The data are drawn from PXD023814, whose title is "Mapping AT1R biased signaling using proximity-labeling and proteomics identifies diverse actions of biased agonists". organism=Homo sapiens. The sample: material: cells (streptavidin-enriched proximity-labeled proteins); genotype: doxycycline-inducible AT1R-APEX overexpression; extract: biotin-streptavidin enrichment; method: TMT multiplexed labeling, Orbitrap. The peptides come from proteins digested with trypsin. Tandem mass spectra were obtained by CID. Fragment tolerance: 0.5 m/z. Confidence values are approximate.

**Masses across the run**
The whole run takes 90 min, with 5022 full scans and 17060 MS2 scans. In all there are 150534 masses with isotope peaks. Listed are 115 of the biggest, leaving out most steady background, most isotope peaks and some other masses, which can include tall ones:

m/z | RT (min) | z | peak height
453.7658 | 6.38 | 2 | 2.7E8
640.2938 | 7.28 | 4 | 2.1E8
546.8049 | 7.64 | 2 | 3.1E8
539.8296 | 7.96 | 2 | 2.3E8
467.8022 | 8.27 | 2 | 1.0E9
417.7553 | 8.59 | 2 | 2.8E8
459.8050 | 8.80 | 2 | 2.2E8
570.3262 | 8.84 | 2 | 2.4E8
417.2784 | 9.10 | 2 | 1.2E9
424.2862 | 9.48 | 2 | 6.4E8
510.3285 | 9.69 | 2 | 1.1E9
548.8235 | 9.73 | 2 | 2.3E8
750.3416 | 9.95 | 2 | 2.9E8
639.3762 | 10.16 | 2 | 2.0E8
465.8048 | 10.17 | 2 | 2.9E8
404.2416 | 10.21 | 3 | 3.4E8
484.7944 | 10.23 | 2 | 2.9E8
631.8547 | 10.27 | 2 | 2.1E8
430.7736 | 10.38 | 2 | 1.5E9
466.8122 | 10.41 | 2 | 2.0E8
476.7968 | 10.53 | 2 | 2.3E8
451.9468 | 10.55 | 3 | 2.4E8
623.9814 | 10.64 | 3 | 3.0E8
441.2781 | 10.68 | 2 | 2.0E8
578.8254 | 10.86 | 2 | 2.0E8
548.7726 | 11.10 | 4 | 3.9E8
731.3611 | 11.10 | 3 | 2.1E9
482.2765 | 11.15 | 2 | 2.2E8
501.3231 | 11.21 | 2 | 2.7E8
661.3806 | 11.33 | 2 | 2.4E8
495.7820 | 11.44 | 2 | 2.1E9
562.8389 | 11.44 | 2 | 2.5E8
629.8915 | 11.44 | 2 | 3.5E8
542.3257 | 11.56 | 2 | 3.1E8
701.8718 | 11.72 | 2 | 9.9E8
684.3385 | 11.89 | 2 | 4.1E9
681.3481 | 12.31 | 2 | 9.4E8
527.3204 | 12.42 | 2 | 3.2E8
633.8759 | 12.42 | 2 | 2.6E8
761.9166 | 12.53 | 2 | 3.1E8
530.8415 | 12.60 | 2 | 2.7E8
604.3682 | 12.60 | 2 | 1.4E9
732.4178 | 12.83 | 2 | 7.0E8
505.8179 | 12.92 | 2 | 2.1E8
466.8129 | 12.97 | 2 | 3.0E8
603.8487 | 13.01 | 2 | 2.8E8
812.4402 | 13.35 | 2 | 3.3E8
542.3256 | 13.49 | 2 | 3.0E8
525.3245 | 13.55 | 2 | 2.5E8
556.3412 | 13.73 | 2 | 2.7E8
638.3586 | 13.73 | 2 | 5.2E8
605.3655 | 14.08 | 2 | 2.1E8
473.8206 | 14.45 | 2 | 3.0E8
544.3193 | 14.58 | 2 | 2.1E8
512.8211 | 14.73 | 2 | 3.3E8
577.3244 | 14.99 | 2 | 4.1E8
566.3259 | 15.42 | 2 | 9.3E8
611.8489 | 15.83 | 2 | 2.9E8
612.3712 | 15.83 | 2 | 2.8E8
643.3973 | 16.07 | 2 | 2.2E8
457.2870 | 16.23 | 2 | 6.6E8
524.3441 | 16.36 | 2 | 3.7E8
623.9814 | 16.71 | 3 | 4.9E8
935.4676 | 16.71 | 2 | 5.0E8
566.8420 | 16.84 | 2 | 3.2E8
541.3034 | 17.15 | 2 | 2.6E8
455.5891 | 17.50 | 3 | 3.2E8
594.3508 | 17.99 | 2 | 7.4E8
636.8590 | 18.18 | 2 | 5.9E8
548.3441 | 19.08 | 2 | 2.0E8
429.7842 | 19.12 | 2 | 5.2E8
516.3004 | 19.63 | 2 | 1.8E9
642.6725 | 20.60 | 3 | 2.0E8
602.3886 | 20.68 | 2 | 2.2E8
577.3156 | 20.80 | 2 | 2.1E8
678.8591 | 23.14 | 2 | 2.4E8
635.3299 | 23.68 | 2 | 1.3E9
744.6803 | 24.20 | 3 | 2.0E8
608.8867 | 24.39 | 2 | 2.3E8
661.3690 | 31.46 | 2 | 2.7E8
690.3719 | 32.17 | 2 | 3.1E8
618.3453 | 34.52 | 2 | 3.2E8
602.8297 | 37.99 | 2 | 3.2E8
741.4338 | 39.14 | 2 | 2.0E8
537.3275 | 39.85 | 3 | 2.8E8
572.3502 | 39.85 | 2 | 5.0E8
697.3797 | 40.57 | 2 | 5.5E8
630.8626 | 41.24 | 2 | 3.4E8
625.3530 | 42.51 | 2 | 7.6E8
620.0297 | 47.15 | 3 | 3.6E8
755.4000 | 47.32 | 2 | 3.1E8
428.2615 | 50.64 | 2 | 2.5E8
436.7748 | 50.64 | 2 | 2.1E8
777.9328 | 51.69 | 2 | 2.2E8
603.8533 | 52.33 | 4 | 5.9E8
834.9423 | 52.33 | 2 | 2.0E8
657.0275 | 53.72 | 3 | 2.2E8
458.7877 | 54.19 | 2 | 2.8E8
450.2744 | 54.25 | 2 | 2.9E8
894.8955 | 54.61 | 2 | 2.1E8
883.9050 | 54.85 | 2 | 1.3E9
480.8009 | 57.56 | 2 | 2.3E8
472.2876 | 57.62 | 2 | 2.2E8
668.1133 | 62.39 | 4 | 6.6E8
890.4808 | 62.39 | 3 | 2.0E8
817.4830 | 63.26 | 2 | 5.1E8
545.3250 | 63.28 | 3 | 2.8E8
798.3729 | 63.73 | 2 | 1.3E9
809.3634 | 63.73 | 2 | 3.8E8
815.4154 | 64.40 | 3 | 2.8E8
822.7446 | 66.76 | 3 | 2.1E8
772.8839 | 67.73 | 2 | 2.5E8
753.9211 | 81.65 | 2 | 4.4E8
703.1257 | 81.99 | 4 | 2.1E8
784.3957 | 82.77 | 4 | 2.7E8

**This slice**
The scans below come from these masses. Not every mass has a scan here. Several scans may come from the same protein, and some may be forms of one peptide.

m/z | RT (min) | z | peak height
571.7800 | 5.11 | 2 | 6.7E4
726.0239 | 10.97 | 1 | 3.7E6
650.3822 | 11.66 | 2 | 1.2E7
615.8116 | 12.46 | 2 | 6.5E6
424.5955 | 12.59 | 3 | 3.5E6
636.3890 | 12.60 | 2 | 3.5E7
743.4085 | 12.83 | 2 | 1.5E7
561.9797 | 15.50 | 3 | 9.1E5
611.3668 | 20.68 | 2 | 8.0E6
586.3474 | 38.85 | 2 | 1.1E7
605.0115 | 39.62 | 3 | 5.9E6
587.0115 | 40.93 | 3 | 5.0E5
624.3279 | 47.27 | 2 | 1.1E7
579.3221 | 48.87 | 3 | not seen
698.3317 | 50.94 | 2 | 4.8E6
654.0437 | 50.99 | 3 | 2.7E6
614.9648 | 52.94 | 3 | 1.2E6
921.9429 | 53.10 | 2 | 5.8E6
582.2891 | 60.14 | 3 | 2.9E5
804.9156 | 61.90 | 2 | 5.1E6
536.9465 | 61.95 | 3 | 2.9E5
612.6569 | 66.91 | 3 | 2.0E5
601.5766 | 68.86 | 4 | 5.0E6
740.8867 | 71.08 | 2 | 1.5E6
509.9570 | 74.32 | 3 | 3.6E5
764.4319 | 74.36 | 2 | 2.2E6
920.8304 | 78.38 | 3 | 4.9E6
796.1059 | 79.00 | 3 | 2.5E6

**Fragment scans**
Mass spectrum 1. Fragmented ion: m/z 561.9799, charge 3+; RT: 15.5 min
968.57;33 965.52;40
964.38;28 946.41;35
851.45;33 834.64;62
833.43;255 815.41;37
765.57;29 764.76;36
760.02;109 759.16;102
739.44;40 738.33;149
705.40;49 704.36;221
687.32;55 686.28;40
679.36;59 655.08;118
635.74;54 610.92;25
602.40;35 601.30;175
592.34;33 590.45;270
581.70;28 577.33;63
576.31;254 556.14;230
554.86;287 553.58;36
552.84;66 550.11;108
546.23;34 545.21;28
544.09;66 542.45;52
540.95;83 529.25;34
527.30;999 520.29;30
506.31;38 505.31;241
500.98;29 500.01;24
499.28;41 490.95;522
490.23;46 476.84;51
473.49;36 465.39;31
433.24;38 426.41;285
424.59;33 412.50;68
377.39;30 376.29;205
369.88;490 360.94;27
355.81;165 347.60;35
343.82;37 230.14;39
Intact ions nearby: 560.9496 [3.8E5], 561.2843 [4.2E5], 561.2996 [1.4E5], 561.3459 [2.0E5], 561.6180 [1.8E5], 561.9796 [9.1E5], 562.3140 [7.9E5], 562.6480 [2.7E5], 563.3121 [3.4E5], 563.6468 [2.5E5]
Explained peaks:
- 376.29: y(1) +K[+229.1629]
- 505.31: y(2) +E
- 576.31: y(3) +A
- 704.36: y(4) +Q
- 833.43: y(5) +E
- 542.45: y(7)++ +HL
- 601.30: b(3) +[+229.1629]-GWQ
- 738.33: b(4) +H
- 369.88: b(4)++
- 851.45: b(5) +L
- 426.41: b(5)++
- 490.95: b(6)++ +E
- 554.86: b(7)++ +Q
- 590.45: b(8)++ +A
- 655.08: b(9)++ +E
- 687.32: y(4)-NH3
- 556.14: parent-H2O+++
- 377.39: y(1) M+1
- 506.31: y(2) M+1
- 577.33: y(3) M+1
- 602.40: b(3) M+1
- 705.40: y(4) M+1
- 739.44: b(4) M+1
Rank 1: [+229.1629]-GWQHLEQAEK[+229.1629] (confident)

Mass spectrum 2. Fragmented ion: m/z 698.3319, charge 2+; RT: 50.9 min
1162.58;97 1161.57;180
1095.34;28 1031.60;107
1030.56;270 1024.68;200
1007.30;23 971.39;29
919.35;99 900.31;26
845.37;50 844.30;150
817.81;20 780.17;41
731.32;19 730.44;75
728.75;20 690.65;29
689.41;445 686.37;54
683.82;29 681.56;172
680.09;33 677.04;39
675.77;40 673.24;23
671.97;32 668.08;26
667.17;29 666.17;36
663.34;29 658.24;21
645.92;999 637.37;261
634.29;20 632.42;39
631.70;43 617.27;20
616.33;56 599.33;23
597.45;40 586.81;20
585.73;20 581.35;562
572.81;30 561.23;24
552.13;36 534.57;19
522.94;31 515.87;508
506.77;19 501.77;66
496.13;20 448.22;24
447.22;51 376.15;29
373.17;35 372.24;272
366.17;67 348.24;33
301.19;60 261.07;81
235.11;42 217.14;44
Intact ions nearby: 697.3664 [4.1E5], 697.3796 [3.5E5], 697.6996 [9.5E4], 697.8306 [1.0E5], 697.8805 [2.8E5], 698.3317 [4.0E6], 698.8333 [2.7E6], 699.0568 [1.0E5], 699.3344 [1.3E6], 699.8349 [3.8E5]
Explained peaks:
- 235.11: y(2) +ES
- 366.17: y(3) +M
- 552.13: y(4) +W
- 666.17: y(5) +N
- 301.19: b(1) +[+229.1629]-A
- 372.24: b(2) +A
- 616.33: b(4) +PF
- 730.44: b(5) +N
- 844.30: b(6) +N
- 1030.56: b(7) +W
- 1161.57: b(8) +M
- 217.14: y(2)-H2O
- 1007.30: y(8)-NH3
- 689.41: parent-H2O++
- 373.17: b(2) M+1
- 617.27: b(4) M+1
- 731.32: b(5) M+1
- 845.37: b(6) M+1
- 1031.60: b(7) M+1
- 1162.58: b(8) M+1
Rank 1: [+229.1629]-AAPFNNWMES (confident)

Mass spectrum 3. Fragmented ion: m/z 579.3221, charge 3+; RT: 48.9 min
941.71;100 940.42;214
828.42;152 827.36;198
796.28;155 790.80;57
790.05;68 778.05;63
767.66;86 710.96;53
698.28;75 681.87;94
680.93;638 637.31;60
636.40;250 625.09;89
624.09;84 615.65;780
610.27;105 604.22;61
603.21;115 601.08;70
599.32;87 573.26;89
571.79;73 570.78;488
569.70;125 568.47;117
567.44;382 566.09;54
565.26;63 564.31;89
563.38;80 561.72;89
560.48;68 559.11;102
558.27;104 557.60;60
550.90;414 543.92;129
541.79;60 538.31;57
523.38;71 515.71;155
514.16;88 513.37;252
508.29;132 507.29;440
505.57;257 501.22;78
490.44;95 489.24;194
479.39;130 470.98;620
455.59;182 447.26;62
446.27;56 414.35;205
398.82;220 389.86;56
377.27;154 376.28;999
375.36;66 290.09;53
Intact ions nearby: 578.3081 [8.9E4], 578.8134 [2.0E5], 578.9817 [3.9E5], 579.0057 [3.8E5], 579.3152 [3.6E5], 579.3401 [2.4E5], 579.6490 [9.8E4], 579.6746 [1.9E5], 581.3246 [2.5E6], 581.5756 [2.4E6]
Explained peaks:
- 376.28: y(1) +K[+229.1629]
- 507.29: y(2) +M
- 636.40: y(3) +E
- 796.28: y(4) +C[+57.0215]
- 398.82: y(4)++
- 455.59: y(5)++ +L
- 569.70: y(7)++ +VE
- 599.32: b(3) +[+229.1629]-QLQ
- 698.28: b(4) +V
- 827.36: b(5) +E
- 414.35: b(5)++
- 940.42: b(6) +L
- 470.98: b(6)++
- 550.90: b(7)++ +C[+57.0215]
- 615.65: b(8)++ +E
- 680.93: b(9)++ +M
- 489.24: y(2)-H2O
- 541.79: b(7)-H2O++
- 573.26: parent-H2O+++
- 377.27: y(1) M+1
- 508.29: y(2) M+1
- 637.31: y(3) M+1
Rank 1: [+229.1629]-QLQVELC[+57.0215]EMK[+229.1629] (confident)

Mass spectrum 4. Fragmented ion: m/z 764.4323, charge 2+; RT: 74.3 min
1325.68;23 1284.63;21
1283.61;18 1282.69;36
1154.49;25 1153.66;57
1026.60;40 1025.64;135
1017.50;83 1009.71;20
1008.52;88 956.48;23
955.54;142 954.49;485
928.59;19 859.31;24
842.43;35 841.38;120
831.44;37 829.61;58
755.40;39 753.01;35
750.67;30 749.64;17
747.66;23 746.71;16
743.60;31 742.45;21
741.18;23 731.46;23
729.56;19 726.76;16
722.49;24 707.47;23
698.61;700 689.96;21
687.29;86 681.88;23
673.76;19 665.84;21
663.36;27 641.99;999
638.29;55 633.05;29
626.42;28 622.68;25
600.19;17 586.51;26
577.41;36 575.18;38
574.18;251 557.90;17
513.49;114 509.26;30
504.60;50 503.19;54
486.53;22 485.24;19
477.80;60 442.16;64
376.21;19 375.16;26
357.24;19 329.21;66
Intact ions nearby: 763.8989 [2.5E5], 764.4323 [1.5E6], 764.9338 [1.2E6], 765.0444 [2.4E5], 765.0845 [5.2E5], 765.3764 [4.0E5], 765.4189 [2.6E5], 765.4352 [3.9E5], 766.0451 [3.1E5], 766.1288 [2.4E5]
Explained peaks:
- 375.16: y(3) +ELN
- 503.19: y(4) +Q
- 574.18: y(5) +A
- 687.29: y(6) +I
- 329.21: b(1) +[+229.1629]-V
- 841.38: b(6)
- 954.49: b(7) +I
- 1025.64: b(8) +A
- 1153.66: b(9) +Q
- 1282.69: b(10) +E
- 485.24: y(4)-H2O
- 1008.52: b(8)-NH3
- 742.45: a(5)
- 755.40: parent-H2O++
- 575.18: y(5) M+1
- 842.43: b(6) M+1
- 955.54: b(7) M+1
- 1009.71: b(8)-NH3 M+1
- 1026.60: b(8) M+1
- 1154.49: b(9) M+1
- 1283.61: b(10) M+1
Rank 1: [+229.1629]-VEQIAAIAQELN (confident)

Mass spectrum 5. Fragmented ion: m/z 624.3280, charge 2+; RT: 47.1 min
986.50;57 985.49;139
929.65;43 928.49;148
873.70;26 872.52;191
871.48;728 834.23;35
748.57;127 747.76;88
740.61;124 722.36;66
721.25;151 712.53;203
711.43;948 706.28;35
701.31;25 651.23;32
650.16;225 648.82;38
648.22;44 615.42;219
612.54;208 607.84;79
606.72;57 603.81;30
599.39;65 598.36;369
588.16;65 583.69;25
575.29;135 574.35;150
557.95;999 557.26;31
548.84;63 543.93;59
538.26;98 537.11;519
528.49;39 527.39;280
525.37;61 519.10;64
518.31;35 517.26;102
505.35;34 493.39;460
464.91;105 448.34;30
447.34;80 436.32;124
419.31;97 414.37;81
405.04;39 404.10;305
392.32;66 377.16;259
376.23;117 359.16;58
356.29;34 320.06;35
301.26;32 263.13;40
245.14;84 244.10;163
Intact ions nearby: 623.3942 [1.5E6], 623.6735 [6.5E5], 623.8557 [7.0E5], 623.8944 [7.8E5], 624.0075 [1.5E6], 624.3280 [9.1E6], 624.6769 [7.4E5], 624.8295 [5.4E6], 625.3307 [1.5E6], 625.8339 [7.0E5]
Explained peaks:
- 263.13: y(2) +ED
- 320.06: y(3) +G
- 377.16: y(4) +G
- 537.11: y(5) +C[+57.0215]
- 650.16: y(6) +L
- 721.25: y(7) +A
- 834.23: y(8) +L
- 301.26: b(1) +[+229.1629]-A
- 414.37: b(2) +L
- 527.39: b(3) +L
- 598.36: b(4) +A
- 711.43: b(5) +L
- 871.48: b(6) +C[+57.0215]
- 928.49: b(7) +G
- 985.49: b(8) +G
- 359.16: y(4)-H2O
- 519.10: y(5)-H2O
- 615.42: parent-H2O++
- 528.49: b(3) M+1
- 538.26: y(5) M+1
- 599.39: b(4) M+1
- 651.23: y(6) M+1
- 712.53: b(5) M+1
- 722.36: y(7) M+1
- 872.52: b(6) M+1
- 929.65: b(7) M+1
- 986.50: b(8) M+1
Rank 1: [+229.1629]-ALLALC[+57.0215]GGED (confident)

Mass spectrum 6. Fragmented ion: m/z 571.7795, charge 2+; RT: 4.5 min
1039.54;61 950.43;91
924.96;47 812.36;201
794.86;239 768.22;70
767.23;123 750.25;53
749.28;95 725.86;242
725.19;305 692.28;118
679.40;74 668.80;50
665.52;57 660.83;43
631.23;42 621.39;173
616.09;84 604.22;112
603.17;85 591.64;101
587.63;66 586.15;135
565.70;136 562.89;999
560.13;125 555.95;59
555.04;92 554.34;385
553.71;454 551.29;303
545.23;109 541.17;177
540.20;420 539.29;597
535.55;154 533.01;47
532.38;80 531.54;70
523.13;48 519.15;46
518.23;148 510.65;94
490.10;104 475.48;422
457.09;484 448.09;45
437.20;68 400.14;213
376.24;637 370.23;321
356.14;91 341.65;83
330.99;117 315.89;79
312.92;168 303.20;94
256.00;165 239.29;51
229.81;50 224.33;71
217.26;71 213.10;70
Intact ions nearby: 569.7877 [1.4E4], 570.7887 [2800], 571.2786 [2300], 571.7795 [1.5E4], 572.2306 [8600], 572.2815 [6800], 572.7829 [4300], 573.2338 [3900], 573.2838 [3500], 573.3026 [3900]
Explained peaks:
- 376.24: y(1) +K[+229.1629]
- 539.29: y(2) +Y
- 725.19: y(4) +GE
- 812.36: y(5) +S
- 330.99: b(3) +NDT
- 604.22: b(6) +SGE
- 767.23: b(7) +Y
- 213.10: b(2)-NH3
- 400.14: b(4)-H2O
- 586.15: b(6)-H2O
- 749.28: b(7)-H2O
- 303.20: a(3)
- 457.09: b(5)-H2O or y(6)++
- 562.89: parent-H2O++
- 768.22: b(7) M+1
Rank 1: NDTSGEYK[+229.1629] (confident)

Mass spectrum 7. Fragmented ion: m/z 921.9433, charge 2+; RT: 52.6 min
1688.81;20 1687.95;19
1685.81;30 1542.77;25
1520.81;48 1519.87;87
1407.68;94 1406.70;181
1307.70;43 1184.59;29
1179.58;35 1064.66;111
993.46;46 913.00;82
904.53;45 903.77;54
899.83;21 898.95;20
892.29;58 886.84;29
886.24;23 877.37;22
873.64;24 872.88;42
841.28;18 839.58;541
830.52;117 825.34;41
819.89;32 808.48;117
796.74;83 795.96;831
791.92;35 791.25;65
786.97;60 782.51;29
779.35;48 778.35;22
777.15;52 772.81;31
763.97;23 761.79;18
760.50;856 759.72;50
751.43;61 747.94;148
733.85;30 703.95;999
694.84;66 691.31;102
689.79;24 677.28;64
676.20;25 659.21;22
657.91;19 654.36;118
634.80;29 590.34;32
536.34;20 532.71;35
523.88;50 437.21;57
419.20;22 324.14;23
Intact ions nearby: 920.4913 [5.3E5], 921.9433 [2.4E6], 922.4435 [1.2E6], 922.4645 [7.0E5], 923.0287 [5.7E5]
Explained peaks:
- 324.14: y(3) +ASF
- 437.21: y(4) +I
- 536.34: y(5) +V
- 779.35: y(7) +DQ
- 676.20: b(4)
- 892.29: b(6) +TD
- 993.46: b(7) +T
- 1064.66: b(8) +A
- 1179.58: b(9) +D
- 1307.70: b(10) +Q
- 1406.70: b(11) +V
- 1519.87: b(12) +I
- 419.20: y(4)-H2O
- 913.00: parent-H2O++
- 1407.68: b(11) M+1
- 1520.81: b(12) M+1
Rank 1: [+229.1629]-ETTDTDTADQVIASF (fairly confident)

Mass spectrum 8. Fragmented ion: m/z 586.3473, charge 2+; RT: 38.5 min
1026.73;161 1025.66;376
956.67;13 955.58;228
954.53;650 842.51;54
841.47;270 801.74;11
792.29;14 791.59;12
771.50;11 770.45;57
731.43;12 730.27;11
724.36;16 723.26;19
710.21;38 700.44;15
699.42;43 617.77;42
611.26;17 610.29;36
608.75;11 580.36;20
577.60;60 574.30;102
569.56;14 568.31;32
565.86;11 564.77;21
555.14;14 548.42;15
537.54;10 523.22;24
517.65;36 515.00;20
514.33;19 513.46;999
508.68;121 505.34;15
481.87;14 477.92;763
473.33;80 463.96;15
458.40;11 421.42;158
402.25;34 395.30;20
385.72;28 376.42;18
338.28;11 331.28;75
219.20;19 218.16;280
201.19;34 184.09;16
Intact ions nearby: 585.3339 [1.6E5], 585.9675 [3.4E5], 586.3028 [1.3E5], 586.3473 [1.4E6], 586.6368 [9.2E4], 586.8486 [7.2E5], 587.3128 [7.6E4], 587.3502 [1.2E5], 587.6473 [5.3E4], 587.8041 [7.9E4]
Relative to scan 4, the neutral mass is about 356.17 Da lighter. The peaks in common include scan 4's b(6), b(7) and b(8). Moved by the same mass: scan 4's y(5) to 218.16 (y(2) here), y(6) to 331.28 (y(3) here).
Explained peaks:
- 218.16: y(2) +AQ
- 331.28: y(3) +I
- 402.25: y(4) +A
- 473.33: y(5) +A
- 699.42: b(4)
- 770.45: b(5) +A
- 841.47: b(6) +A
- 954.53: b(7) +I
- 1025.66: b(8) +A
- 201.19: y(2)-NH3
- 568.31: b(3)-H2O
- 577.60: parent-H2O++
- 700.44: b(4) M+1
- 771.50: b(5) M+1
- 842.51: b(6) M+1
- 955.58: b(7) M+1
- 1026.73: b(8) M+1
Rank 1: [+229.1629]-VEQIAAIAQ (confident)

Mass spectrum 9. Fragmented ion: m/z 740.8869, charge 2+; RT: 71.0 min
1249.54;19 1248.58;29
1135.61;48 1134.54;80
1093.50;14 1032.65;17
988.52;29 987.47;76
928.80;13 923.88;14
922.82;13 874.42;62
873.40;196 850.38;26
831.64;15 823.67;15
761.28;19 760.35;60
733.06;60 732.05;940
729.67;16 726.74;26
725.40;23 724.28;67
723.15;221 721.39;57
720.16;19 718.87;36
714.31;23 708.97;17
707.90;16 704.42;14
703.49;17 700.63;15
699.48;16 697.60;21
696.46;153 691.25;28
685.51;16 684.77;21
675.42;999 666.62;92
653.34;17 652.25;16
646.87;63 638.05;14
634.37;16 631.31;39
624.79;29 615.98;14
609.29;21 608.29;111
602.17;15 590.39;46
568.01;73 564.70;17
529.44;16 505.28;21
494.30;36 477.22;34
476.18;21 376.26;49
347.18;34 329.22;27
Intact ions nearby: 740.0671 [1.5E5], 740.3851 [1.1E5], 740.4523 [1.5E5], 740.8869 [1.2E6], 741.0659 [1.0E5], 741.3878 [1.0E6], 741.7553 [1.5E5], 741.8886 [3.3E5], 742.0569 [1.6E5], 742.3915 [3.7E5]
Explained peaks:
- 347.18: y(3) +NTL
- 494.30: y(4) +F
- 608.29: y(5) +N
- 721.39: y(6) +I
- 850.38: y(7) +E
- 631.31: b(3) +[+229.1629]-C[+57.0215]QL
- 760.35: b(4) +E
- 873.40: b(5) +I
- 987.47: b(6) +N
- 1134.54: b(7) +F
- 1248.58: b(8) +N
- 329.22: y(3)-H2O
- 476.18: y(4)-H2O
- 477.22: y(4)-NH3
- 590.39: y(5)-H2O
- 732.05: parent-H2O++
- 609.29: y(5) M+1
- 761.28: b(4) M+1
- 874.42: b(5) M+1
- 988.52: b(6) M+1
- 1135.61: b(7) M+1
- 1249.54: b(8) M+1
Rank 1: [+229.1629]-C[+57.0215]QLEINFNTL (confident)

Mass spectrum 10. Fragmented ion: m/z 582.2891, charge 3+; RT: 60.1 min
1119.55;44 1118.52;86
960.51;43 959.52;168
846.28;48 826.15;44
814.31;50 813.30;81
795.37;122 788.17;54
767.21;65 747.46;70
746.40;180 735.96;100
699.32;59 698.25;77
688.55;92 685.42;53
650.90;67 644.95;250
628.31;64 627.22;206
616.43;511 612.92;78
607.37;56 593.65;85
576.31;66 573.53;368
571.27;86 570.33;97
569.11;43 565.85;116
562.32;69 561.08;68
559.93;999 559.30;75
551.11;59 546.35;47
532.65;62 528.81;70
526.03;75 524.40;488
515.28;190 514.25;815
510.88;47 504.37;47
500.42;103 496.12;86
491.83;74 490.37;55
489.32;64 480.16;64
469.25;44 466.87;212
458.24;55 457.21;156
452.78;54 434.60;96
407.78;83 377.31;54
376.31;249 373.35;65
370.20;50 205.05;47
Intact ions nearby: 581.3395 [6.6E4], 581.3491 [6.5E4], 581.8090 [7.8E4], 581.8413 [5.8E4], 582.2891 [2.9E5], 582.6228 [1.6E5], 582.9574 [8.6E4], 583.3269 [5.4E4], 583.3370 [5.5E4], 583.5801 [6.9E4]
Explained peaks:
- 370.20: y(3) +LTH
- 457.21: y(4) +S
- 514.25: y(5) +G
- 627.22: y(6) +L
- 813.30: y(8) +DA
- 500.42: y(9)++ +W
- 746.40: b(4)
- 466.87: b(5)++ +W
- 524.40: b(6)++ +D
- 1118.52: b(7) +A
- 559.93: b(7)++
- 616.43: b(8)++ +L
- 644.95: b(9)++ +G
- 688.55: b(10)++ +S
- 607.37: b(8)-H2O++
- 735.96: b(11)-H2O++
- 795.37: b(12)++ or y(8)-H2O
- 458.24: y(4) M+1
- 515.28: y(5) M+1
- 628.31: y(6) M+1
- 747.46: b(4) M+1
- 814.31: y(8) M+1
- 1119.55: b(7) M+1
Rank 1: [+229.1629]-IC[+57.0215]DQWDALGSLTH (confident)

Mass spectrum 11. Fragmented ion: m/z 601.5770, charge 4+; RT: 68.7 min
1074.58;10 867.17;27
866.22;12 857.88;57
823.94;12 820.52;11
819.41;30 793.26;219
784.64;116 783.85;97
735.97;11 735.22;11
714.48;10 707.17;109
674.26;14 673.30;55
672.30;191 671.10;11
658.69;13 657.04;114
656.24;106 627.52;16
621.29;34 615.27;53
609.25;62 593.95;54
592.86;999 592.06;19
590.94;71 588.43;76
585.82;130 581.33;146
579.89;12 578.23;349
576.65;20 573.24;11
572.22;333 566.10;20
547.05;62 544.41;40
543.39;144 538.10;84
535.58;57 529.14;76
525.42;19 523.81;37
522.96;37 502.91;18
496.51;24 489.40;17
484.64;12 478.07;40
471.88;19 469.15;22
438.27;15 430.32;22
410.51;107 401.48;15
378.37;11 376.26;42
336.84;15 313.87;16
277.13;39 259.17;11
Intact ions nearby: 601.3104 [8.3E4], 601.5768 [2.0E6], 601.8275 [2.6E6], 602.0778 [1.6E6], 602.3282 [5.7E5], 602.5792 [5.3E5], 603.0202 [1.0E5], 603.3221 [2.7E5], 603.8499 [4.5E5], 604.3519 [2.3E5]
Explained peaks:
- 376.26: y(1) +K[+229.1629]
- 656.24: y(9)++
- 707.17: y(10)++ +T
- 793.26: y(12)++ +N[+0.9840]G
- 529.14: y(12)+++
- 578.23: y(13)+++ +M[+15.9949]
- 430.32: b(2) +[+229.1629]-IS
- 543.39: b(3) +I
- 672.30: b(4) +E
- 819.41: b(5) +M[+15.9949]
- 410.51: b(5)++
- 547.05: b(8)++ +N[+0.9840]GT
- 590.94: y(8)-H2O++
- 783.85: y(12)-H2O++
- 572.22: y(13)-H2O+++
- 538.10: b(8)-H2O++
- 544.41: b(3) M+1
- 673.30: b(4) M+1
- 820.52: b(5) M+1
Rank 1: [+229.1629]-ISIEM[+15.9949]N[+0.9840]GTLEDQLSHLK[+229.1629] (leaning)

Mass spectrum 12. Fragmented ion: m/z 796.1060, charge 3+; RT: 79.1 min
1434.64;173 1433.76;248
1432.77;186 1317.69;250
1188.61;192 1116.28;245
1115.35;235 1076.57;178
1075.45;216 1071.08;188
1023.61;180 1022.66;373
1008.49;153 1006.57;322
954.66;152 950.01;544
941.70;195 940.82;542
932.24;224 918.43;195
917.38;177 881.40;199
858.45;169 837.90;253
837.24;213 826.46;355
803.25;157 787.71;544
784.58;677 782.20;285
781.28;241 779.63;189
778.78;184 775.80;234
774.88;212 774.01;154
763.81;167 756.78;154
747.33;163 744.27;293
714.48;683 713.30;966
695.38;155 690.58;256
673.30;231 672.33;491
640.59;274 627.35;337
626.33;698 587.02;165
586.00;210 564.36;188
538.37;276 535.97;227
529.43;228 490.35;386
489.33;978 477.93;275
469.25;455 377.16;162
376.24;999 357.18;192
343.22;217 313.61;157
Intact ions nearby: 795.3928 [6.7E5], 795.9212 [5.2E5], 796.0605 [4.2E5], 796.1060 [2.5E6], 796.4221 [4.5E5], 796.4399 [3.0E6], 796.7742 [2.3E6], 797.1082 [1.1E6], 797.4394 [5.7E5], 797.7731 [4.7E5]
Explained peaks:
- 376.24: y(1) +K[+229.1629]
- 489.33: y(2) +L
- 626.33: y(3) +H
- 313.61: y(3)++
- 713.30: y(4) +S
- 357.18: y(4)++
- 826.46: y(5) +L
- 954.66: y(6) +Q
- 477.93: y(6)++
- 858.45: y(13)++
- 1022.66: y(16)++ +SIE
- 343.22: b(1) +[+229.1629]-I
- 672.33: b(4) +SIE
- 803.25: b(5) +M
- 917.38: b(6) +N
- 1075.45: b(8) +GT
- 538.37: b(8)++
- 1188.61: b(9) +L
- 1317.69: b(10) +E
- 1432.77: b(11) +D
- 781.28: b(12)++ +Q
- 837.90: b(13)++ +L
- 881.40: b(14)++ +S
- 695.38: y(4)-H2O
- 529.43: b(8)-H2O++
- 586.00: b(9)-H2O++
- 377.16: y(1) M+1
- 490.35: y(2) M+1
- 627.35: y(3) M+1
- 673.30: b(4) M+1
- 1076.57: b(8) M+1
Rank 1: [+229.1629]-ISIEMNGTLEDQLSHLK[+229.1629] (confident)

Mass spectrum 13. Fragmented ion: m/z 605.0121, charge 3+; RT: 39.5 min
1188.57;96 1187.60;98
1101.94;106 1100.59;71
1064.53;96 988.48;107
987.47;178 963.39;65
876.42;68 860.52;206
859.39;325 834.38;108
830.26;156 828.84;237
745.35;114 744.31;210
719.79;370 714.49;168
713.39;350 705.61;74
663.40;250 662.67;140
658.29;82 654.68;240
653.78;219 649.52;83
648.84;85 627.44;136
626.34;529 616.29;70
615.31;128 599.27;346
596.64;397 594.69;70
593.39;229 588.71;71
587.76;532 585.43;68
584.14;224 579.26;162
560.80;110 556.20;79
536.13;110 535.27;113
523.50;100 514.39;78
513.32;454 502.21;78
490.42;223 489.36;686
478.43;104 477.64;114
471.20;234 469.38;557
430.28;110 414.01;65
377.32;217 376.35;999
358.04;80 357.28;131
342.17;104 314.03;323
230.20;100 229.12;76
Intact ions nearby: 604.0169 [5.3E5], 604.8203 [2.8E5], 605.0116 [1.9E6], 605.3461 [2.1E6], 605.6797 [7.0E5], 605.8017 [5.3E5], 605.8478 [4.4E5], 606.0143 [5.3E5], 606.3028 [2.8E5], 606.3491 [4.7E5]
Relative to scan 12, this peptide measures about 573.28 Da lighter. The peaks in common include scan 12's y(1), y(2), y(3), y(4) and y(6)++. Shifted by that mass: that scan's b(8) to 502.21 (b(3) here), b(9) to 615.31 (b(4) here), b(10) to 744.31 (b(5) here), b(11) to 859.39 (b(6) here).
Explained peaks:
- 376.35: y(1) +K[+229.1629]
- 489.36: y(2) +L
- 626.34: y(3) +H
- 713.39: y(4) +S
- 414.01: y(5)++ +L
- 477.64: y(6)++ +Q
- 535.27: y(7)++ +D
- 502.21: b(3) +[+229.1629]-NGT
- 615.31: b(4) +L
- 744.31: b(5) +E
- 859.39: b(6) +D
- 430.28: b(6)++
- 987.47: b(7) +Q
- 1100.59: b(8) +L
- 1187.60: b(9) +S
- 662.67: b(10)++ +H
- 719.79: b(11)++ +L
- 585.43: b(9)-H2O++
- 653.78: b(10)-H2O++
- 357.28: y(4)++ or y(7)+++
- 599.27: parent-H2O+++
- 377.32: y(1) M+1
- 490.42: y(2) M+1
- 627.44: y(3) M+1
- 714.49: y(4) M+1
- 745.35: b(5) M+1
- 860.52: b(6) M+1
- 988.48: b(7) M+1
Rank 1: [+229.1629]-NGTLEDQLSHLK[+229.1629] (confident)

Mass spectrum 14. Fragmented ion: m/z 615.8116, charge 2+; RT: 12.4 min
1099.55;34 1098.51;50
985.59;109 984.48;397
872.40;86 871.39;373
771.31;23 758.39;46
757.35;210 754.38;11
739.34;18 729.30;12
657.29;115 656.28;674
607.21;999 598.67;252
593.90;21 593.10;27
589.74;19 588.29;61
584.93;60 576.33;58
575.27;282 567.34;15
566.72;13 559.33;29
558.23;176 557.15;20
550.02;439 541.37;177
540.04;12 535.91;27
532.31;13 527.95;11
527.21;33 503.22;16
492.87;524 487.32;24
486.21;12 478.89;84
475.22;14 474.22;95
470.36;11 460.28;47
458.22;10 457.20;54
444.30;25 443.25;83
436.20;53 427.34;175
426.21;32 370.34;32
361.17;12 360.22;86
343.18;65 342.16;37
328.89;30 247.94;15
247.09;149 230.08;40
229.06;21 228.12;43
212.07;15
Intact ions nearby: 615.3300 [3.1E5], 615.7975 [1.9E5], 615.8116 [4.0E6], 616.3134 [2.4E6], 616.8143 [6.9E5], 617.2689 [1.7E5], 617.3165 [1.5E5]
Explained peaks:
- 247.09: y(2) +NN
- 360.22: y(3) +L
- 474.22: y(4) +N
- 575.27: y(5) +T
- 771.31: y(7) +PV
- 460.28: b(2) +[+229.1629]-DD
- 656.28: b(4) +PV
- 757.35: b(5) +T
- 871.39: b(6) +N
- 984.48: b(7) +L
- 1098.51: b(8) +N
- 230.08: y(2)-NH3
- 342.16: y(3)-H2O
- 343.18: y(3)-NH3
- 457.20: y(4)-NH3
- 558.23: y(5)-NH3
- 739.34: b(5)-H2O
- 607.21: parent-H2O++
- 361.17: y(3) M+1
- 458.22: y(4)-NH3 M+1
- 475.22: y(4) M+1
- 559.33: y(5)-NH3 M+1
- 576.33: y(5) M+1
- 758.39: b(5) M+1
- 872.40: b(6) M+1
- 985.59: b(7) M+1
- 1099.55: b(8) M+1
Rank 1: [+229.1629]-DDPVTNLNN (confident)

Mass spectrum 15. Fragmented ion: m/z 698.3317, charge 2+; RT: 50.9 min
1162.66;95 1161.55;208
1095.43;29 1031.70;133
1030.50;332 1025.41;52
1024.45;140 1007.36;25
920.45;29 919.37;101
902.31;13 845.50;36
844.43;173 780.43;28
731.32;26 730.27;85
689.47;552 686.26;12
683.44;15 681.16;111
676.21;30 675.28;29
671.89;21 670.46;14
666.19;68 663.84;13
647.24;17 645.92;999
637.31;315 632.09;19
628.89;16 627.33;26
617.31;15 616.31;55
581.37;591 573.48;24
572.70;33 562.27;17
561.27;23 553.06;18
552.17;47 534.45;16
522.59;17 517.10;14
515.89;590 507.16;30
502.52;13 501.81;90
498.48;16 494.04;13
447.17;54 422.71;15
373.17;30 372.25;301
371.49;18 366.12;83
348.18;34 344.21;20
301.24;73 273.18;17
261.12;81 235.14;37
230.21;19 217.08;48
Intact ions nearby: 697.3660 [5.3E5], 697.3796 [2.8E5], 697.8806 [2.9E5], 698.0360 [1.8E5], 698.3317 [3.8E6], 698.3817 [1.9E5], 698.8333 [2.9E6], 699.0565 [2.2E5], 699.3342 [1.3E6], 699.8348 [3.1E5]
Same precursor as scan 2 and at about the same time. Recurring here: scan 2's b(5), b(6), b(7), b(8), y(2), y(3), y(4) and y(5).
Explained peaks:
- 235.14: y(2) +ES
- 366.12: y(3) +M
- 552.17: y(4) +W
- 666.19: y(5) +N
- 1024.45: y(8) +PFN
- 1095.43: y(9) +A
- 301.24: b(1) +[+229.1629]-A
- 372.25: b(2) +A
- 616.31: b(4) +PF
- 730.27: b(5) +N
- 844.43: b(6) +N
- 1030.50: b(7) +W
- 1161.55: b(8) +M
- 217.08: y(2)-H2O
- 348.18: y(3)-H2O
- 1007.36: y(8)-NH3
- 344.21: a(2)
- 689.47: parent-H2O++
- 373.17: b(2) M+1
- 553.06: y(4) M+1
- 617.31: b(4) M+1
- 731.32: b(5) M+1
- 845.50: b(6) M+1
- 1025.41: y(8) M+1
- 1031.70: b(7) M+1
- 1162.66: b(8) M+1
Rank 1: [+229.1629]-AAPFNNWMES (confident)

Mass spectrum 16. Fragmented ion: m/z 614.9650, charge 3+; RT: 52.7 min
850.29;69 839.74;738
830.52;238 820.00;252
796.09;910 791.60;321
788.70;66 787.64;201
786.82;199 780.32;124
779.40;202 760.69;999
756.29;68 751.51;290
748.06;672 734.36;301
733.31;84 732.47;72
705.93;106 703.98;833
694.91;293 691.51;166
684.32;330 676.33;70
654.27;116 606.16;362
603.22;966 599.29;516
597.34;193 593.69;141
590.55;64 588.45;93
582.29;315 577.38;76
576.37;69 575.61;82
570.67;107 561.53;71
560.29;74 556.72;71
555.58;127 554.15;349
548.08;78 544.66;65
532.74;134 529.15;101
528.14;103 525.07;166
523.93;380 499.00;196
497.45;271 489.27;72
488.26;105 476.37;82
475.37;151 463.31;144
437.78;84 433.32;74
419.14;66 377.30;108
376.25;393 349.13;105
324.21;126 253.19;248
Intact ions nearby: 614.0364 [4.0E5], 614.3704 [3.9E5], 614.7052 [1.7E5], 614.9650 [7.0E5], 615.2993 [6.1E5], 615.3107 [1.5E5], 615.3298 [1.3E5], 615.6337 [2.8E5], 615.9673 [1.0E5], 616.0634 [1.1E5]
The same neutral mass as scan 7, in a different charge state and at about the same time. Recurring here: scan 7's b(4), y(3) and y(7).
Explained peaks:
- 253.19: y(2) +SF
- 324.21: y(3) +A
- 779.40: y(7)
- 850.29: y(8) +A
- 676.33: b(4)
- 497.45: b(7)++ +TDT
- 532.74: b(8)++ +A
- 590.55: b(9)++ +D
- 654.27: b(10)++ +Q
- 703.98: b(11)++ +V
- 760.69: b(12)++ +I
- 796.09: b(13)++ +A
- 839.74: b(14)++ +S
- 419.14: y(4)-H2O
- 523.93: b(8)-H2O++
- 751.51: b(12)-H2O++
- 830.52: b(14)-H2O++
- 780.32: y(7) M+1
Rank 1: [+229.1629]-ETTDTDTADQVIASF (fairly confident)

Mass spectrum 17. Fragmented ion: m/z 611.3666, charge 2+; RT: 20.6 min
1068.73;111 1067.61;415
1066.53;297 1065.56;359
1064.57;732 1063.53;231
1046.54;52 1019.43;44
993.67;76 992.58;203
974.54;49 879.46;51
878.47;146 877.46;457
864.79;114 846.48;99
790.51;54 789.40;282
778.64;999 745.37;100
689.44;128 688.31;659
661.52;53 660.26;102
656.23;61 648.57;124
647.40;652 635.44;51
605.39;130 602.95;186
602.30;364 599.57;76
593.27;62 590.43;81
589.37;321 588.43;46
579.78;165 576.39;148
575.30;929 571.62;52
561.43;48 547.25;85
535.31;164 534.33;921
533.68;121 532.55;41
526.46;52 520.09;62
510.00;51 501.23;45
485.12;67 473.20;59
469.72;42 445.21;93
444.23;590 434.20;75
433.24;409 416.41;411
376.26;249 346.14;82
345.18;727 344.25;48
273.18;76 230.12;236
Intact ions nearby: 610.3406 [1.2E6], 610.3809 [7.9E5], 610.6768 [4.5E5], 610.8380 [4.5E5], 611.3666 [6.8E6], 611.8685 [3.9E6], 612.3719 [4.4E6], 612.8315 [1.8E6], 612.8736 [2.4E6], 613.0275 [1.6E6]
Explained peaks:
- 376.26: y(1) +K[+229.1629]
- 433.24: y(2) +G
- 534.33: y(3) +T
- 647.40: y(4) +I
- 778.64: y(5) +M
- 877.46: y(6) +V
- 345.18: b(1) +[+229.1629]-D
- 444.23: b(2) +V
- 575.30: b(3) +M
- 688.31: b(4) +I
- 789.40: b(5) +T
- 846.48: b(6) +G
- 547.25: a(3)
- 602.30: parent-H2O++
- 434.20: y(2) M+1
- 445.21: b(2) M+1
- 535.31: y(3) M+1
- 576.39: b(3) M+1
- 648.57: y(4) M+1
- 689.44: b(4) M+1
- 790.51: b(5) M+1
- 878.47: y(6) M+1
Rank 1: [+229.1629]-DVMITGK[+229.1629] (confident)

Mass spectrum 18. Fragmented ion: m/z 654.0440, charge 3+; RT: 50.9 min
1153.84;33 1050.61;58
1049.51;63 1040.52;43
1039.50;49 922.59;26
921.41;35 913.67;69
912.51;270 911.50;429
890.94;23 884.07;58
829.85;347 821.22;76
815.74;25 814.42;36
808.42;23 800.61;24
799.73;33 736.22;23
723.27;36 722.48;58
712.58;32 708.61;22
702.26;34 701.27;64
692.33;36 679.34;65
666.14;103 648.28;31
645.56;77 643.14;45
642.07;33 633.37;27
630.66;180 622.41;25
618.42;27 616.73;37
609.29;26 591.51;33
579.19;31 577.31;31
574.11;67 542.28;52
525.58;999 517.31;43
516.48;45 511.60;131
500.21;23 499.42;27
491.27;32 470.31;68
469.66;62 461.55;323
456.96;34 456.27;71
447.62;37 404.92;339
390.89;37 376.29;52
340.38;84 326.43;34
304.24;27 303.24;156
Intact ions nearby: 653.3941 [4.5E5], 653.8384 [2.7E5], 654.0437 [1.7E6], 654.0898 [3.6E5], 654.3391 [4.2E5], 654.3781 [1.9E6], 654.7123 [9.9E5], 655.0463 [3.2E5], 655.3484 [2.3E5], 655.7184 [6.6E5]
Explained peaks:
- 303.24: y(2) +QR
- 814.42: y(7)
- 911.50: y(8) +P
- 456.27: y(8)++
- 1039.50: y(9) +Q
- 542.28: b(4)
- 679.34: b(5) +H
- 340.38: b(5)++
- 808.42: b(6) +E
- 404.92: b(6)++
- 921.41: b(7) +L
- 461.55: b(7)++
- 1049.51: b(8) +Q
- 525.58: b(8)++
- 630.66: b(10)++ +PL
- 666.14: b(11)++ +A
- 722.48: b(12)++ +I
- 829.85: b(14)++ +VD
- 511.60: y(9)-H2O++ or y(9)-NH3++
- 912.51: y(8) M+1
- 922.59: b(7) M+1
Rank 1: [+229.1629]-LAAGHELQPLAIVDQR (confident)

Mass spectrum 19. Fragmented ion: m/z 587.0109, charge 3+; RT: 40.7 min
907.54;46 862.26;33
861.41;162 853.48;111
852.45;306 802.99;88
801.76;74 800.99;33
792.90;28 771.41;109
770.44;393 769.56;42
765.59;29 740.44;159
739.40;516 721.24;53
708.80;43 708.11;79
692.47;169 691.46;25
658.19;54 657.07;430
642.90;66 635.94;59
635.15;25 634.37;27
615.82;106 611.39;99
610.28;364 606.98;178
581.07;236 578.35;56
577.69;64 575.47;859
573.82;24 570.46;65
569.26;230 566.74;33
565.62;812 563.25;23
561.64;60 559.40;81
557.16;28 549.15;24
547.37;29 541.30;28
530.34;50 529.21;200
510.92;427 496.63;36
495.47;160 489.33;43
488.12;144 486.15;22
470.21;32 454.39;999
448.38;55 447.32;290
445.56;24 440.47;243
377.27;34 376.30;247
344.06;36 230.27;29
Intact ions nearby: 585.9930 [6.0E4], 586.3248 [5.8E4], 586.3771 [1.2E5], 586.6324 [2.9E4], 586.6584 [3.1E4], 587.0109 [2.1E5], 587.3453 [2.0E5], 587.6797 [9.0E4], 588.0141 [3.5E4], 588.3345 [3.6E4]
Explained peaks:
- 376.30: y(1) +K[+229.1629]
- 447.32: y(2) +A
- 610.28: y(3) +Y
- 739.40: y(4) +E
- 852.45: y(5) +L
- 495.47: y(6)++ +H
- 615.82: y(8)++ +QL
- 529.21: b(3) +[+229.1629]-AID
- 770.44: b(5) +QL
- 907.54: b(6) +H
- 454.39: b(6)++
- 510.92: b(7)++ +L
- 575.47: b(8)++ +E
- 657.07: b(9)++ +Y
- 692.47: b(10)++ +A
- 606.98: y(8)-H2O++
- 581.07: parent-H2O+++
- 377.27: y(1) M+1
- 448.38: y(2) M+1
- 530.34: b(3) M+1
- 611.39: y(3) M+1
- 740.44: y(4) M+1
- 771.41: b(5) M+1
- 853.48: y(5) M+1
Rank 1: [+229.1629]-AIDQLHLEYAK[+229.1629] (confident)

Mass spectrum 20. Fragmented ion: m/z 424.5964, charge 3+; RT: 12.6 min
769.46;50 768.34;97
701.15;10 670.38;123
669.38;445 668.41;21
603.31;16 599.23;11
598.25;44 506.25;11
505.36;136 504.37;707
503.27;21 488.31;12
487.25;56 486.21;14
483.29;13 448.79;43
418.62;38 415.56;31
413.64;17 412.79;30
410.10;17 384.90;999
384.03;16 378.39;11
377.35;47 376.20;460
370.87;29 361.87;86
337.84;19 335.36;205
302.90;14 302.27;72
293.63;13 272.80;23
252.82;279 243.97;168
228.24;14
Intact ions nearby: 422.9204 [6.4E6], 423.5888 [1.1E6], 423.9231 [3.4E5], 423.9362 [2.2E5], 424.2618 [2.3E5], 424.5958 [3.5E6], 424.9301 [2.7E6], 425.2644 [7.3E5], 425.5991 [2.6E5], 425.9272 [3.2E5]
Explained peaks:
- 376.20: y(1) +K[+229.1629]
- 504.37: y(2) +Q
- 252.82: y(2)++
- 302.27: y(3)++ +V
- 598.25: b(4)
- 669.38: b(5) +A
- 335.36: b(5)++
- 768.34: b(6) +V
- 384.90: b(6)++
- 448.79: b(7)++ +Q
- 487.25: y(2)-NH3
- 418.62: parent-H2O+++
- 377.35: y(1) M+1
- 488.31: y(2)-NH3 M+1
- 505.36: y(2) M+1
- 599.23: b(4) M+1
- 670.38: b(5) M+1
- 769.46: b(6) M+1
Rank 1: [+229.1629]-GPVDAVQK[+229.1629] (confident)

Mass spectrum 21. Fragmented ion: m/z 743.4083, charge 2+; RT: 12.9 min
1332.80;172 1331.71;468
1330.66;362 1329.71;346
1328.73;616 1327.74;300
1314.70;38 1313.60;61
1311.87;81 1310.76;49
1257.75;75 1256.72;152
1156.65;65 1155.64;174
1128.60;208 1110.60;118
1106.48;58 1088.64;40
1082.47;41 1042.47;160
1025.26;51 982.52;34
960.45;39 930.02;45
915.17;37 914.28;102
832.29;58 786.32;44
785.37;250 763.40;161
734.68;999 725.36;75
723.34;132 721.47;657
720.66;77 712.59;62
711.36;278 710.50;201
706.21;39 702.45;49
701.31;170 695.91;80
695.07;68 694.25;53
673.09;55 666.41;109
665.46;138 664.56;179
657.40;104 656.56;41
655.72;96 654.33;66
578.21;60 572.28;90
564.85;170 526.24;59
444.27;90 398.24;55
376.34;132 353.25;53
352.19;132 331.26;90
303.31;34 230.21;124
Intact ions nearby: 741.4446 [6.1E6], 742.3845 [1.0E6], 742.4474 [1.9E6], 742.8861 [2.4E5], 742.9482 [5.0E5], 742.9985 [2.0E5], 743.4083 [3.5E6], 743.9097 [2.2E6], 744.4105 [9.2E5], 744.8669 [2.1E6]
Explained peaks: none
Rank 1: unassigned

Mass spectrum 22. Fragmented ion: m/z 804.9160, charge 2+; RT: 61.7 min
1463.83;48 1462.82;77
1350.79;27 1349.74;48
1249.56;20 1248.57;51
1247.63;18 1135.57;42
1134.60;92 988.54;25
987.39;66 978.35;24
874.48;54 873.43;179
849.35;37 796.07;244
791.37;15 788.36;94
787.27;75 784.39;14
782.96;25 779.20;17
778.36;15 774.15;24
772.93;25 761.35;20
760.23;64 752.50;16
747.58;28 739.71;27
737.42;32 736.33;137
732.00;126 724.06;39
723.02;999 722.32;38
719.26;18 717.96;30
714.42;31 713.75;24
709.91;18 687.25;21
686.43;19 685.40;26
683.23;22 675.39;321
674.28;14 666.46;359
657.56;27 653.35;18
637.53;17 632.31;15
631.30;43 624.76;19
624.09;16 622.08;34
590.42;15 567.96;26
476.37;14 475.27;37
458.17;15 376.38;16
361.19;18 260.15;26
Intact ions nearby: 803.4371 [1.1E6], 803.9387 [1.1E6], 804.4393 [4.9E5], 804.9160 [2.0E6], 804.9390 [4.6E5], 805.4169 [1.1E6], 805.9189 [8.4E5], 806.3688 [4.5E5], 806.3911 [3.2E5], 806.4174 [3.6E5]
Compared with scan 9, the neutral mass is about 128.06 Da heavier. Recurring here: that scan's b(3), b(4), b(5), b(6), b(7) and b(8). Moved by the same mass: that scan's y(3) to 475.27 (y(4) here), y(4) to 622.08 (y(5) here), y(5) to 736.33 (y(6) here), y(6) to 849.35 (y(7) here), y(7) to 978.35 (y(8) here).
Explained peaks:
- 260.15: y(2) +LQ
- 361.19: y(3) +T
- 475.27: y(4) +N
- 622.08: y(5) +F
- 736.33: y(6) +N
- 849.35: y(7) +I
- 978.35: y(8) +E
- 631.30: b(3) +[+229.1629]-C[+57.0215]QL
- 760.23: b(4) +E
- 873.43: b(5) +I
- 987.39: b(6) +N
- 1134.60: b(7) +F
- 1248.57: b(8) +N
- 1349.74: b(9) +T
- 1462.82: b(10) +L
- 796.07: parent-H2O++
- 476.37: y(4) M+1
- 632.31: b(3) M+1
- 737.42: y(6) M+1
- 761.35: b(4) M+1
- 874.48: b(5) M+1
- 988.54: b(6) M+1
- 1135.57: b(7) M+1
- 1249.56: b(8) M+1
- 1350.79: b(9) M+1
- 1463.83: b(10) M+1
Rank 1: [+229.1629]-C[+57.0215]QLEINFNTLQ (confident)

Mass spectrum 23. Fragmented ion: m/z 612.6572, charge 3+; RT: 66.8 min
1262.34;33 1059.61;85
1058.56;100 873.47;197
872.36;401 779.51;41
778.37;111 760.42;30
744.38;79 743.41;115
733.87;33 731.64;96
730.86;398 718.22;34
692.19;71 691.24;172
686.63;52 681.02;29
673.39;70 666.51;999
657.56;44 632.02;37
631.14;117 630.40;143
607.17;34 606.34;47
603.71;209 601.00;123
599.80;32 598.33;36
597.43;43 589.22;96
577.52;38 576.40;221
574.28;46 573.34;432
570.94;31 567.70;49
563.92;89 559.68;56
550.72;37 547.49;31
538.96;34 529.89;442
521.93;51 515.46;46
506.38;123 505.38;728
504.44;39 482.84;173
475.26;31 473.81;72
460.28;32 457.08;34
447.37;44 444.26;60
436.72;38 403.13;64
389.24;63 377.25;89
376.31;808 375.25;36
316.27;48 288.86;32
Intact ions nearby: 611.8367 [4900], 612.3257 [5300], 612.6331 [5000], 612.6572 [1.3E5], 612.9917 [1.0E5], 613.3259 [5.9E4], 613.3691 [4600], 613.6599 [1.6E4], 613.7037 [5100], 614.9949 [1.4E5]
Explained peaks:
- 376.31: y(1) +K[+229.1629]
- 505.38: y(2) +E
- 576.40: y(3) +A
- 691.24: y(4) +D
- 778.37: y(5) +S
- 482.84: y(6)++ +W
- 547.49: y(7)++ +E
- 603.71: y(8)++ +L
- 444.26: b(2) +[+229.1629]-DV
- 630.40: b(3) +W
- 743.41: b(4) +L
- 872.36: b(5) +E
- 436.72: b(5)++
- 1058.56: b(6) +W
- 529.89: b(6)++
- 573.34: b(7)++ +S
- 631.14: b(8)++ +D
- 666.51: b(9)++ +A
- 730.86: b(10)++ +E
- 673.39: y(4)-H2O
- 760.42: y(5)-H2O
- 473.81: y(6)-H2O++
- 377.25: y(1) M+1
- 506.38: y(2) M+1
- 577.52: y(3) M+1
- 692.19: y(4) M+1
- 779.51: y(5) M+1
- 873.47: b(5) M+1
- 1059.61: b(6) M+1
Rank 1: [+229.1629]-DVWLEWSDAEK[+229.1629] (confident)

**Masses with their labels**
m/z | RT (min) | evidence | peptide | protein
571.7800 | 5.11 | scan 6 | NDTSGEYK[+229.1629] | ANXA6
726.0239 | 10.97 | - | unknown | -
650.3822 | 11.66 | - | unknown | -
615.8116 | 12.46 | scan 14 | [+229.1629]-DDPVTNLNN | ACTN4
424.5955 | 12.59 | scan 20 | [+229.1629]-GPVDAVQK[+229.1629] | PLXNB2
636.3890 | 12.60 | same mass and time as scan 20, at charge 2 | [+229.1629]-GPVDAVQK[+229.1629] | PLXNB2
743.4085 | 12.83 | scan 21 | unknown | -
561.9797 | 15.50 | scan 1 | [+229.1629]-GWQHLEQAEK[+229.1629] | ACTN4
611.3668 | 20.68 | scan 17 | [+229.1629]-DVMITGK[+229.1629] | PLXNB2
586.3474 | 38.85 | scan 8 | [+229.1629]-VEQIAAIAQ | ACTN4 (or a close relative)
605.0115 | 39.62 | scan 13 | [+229.1629]-NGTLEDQLSHLK[+229.1629] | ACTN4
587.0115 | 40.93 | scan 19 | [+229.1629]-AIDQLHLEYAK[+229.1629] | ACTN4
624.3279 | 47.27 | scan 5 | [+229.1629]-ALLALC[+57.0215]GGED | ANXA6
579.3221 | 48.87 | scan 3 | [+229.1629]-QLQVELC[+57.0215]EMK[+229.1629] | GOLGB1
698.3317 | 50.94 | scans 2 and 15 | [+229.1629]-AAPFNNWMES | ACTN4
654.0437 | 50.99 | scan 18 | [+229.1629]-LAAGHELQPLAIVDQR | GJA1
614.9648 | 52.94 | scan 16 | [+229.1629]-ETTDTDTADQVIASF | ACTN4
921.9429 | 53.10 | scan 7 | [+229.1629]-ETTDTDTADQVIASF | ACTN4
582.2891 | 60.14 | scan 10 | [+229.1629]-IC[+57.0215]DQWDALGSLTH | ACTN4
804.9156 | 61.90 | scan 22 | [+229.1629]-C[+57.0215]QLEINFNTLQ | ACTN4 (or a close relative)
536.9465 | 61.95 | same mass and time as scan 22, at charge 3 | [+229.1629]-C[+57.0215]QLEINFNTLQ | ACTN4 (or a close relative)
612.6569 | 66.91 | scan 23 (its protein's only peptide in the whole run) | [+229.1629]-DVWLEWSDAEK[+229.1629] | DHX29 (rests on one peptide)
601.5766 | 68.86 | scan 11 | [+229.1629]-ISIEM[+15.9949]N[+0.9840]GTLEDQLSHLK[+229.1629] (uncertain) | ACTN4, if the peptide is right
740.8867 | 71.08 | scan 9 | [+229.1629]-C[+57.0215]QLEINFNTL | ACTN4 (or a close relative)
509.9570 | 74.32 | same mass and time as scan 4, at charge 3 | [+229.1629]-VEQIAAIAQELN | ACTN4 (or a close relative)
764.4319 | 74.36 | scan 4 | [+229.1629]-VEQIAAIAQELN | ACTN4 (or a close relative)
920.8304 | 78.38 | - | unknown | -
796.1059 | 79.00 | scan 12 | [+229.1629]-ISIEMNGTLEDQLSHLK[+229.1629] | ACTN4

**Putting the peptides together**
- Scans 1, 2, 4, 7, 8, 9, 10, 12, 13, 14, 15, 16, 19 and 22: 12 peptides of Alpha-actinin-4 (ACTN4, O43707). These scans cover residues 218-226, 351-361, 386-395, 470-481, 498-510, 525-535, 537-546, 675-691 and 838-852 of its 911 residues. 4 of the peptides could also come from a close relative. Scan 11 may belong here too.
- Scans 5 and 6: 2 peptides of Annexin A6 (ANXA6, P08133). These scans cover residues 307-314 and 664-673 of its 673 residues.
- Scans 17 and 20: 2 peptides of Plexin-B2 (PLXNB2, O15031). These scans cover residues 1295-1301 and 1435-1442 of its 1838 residues.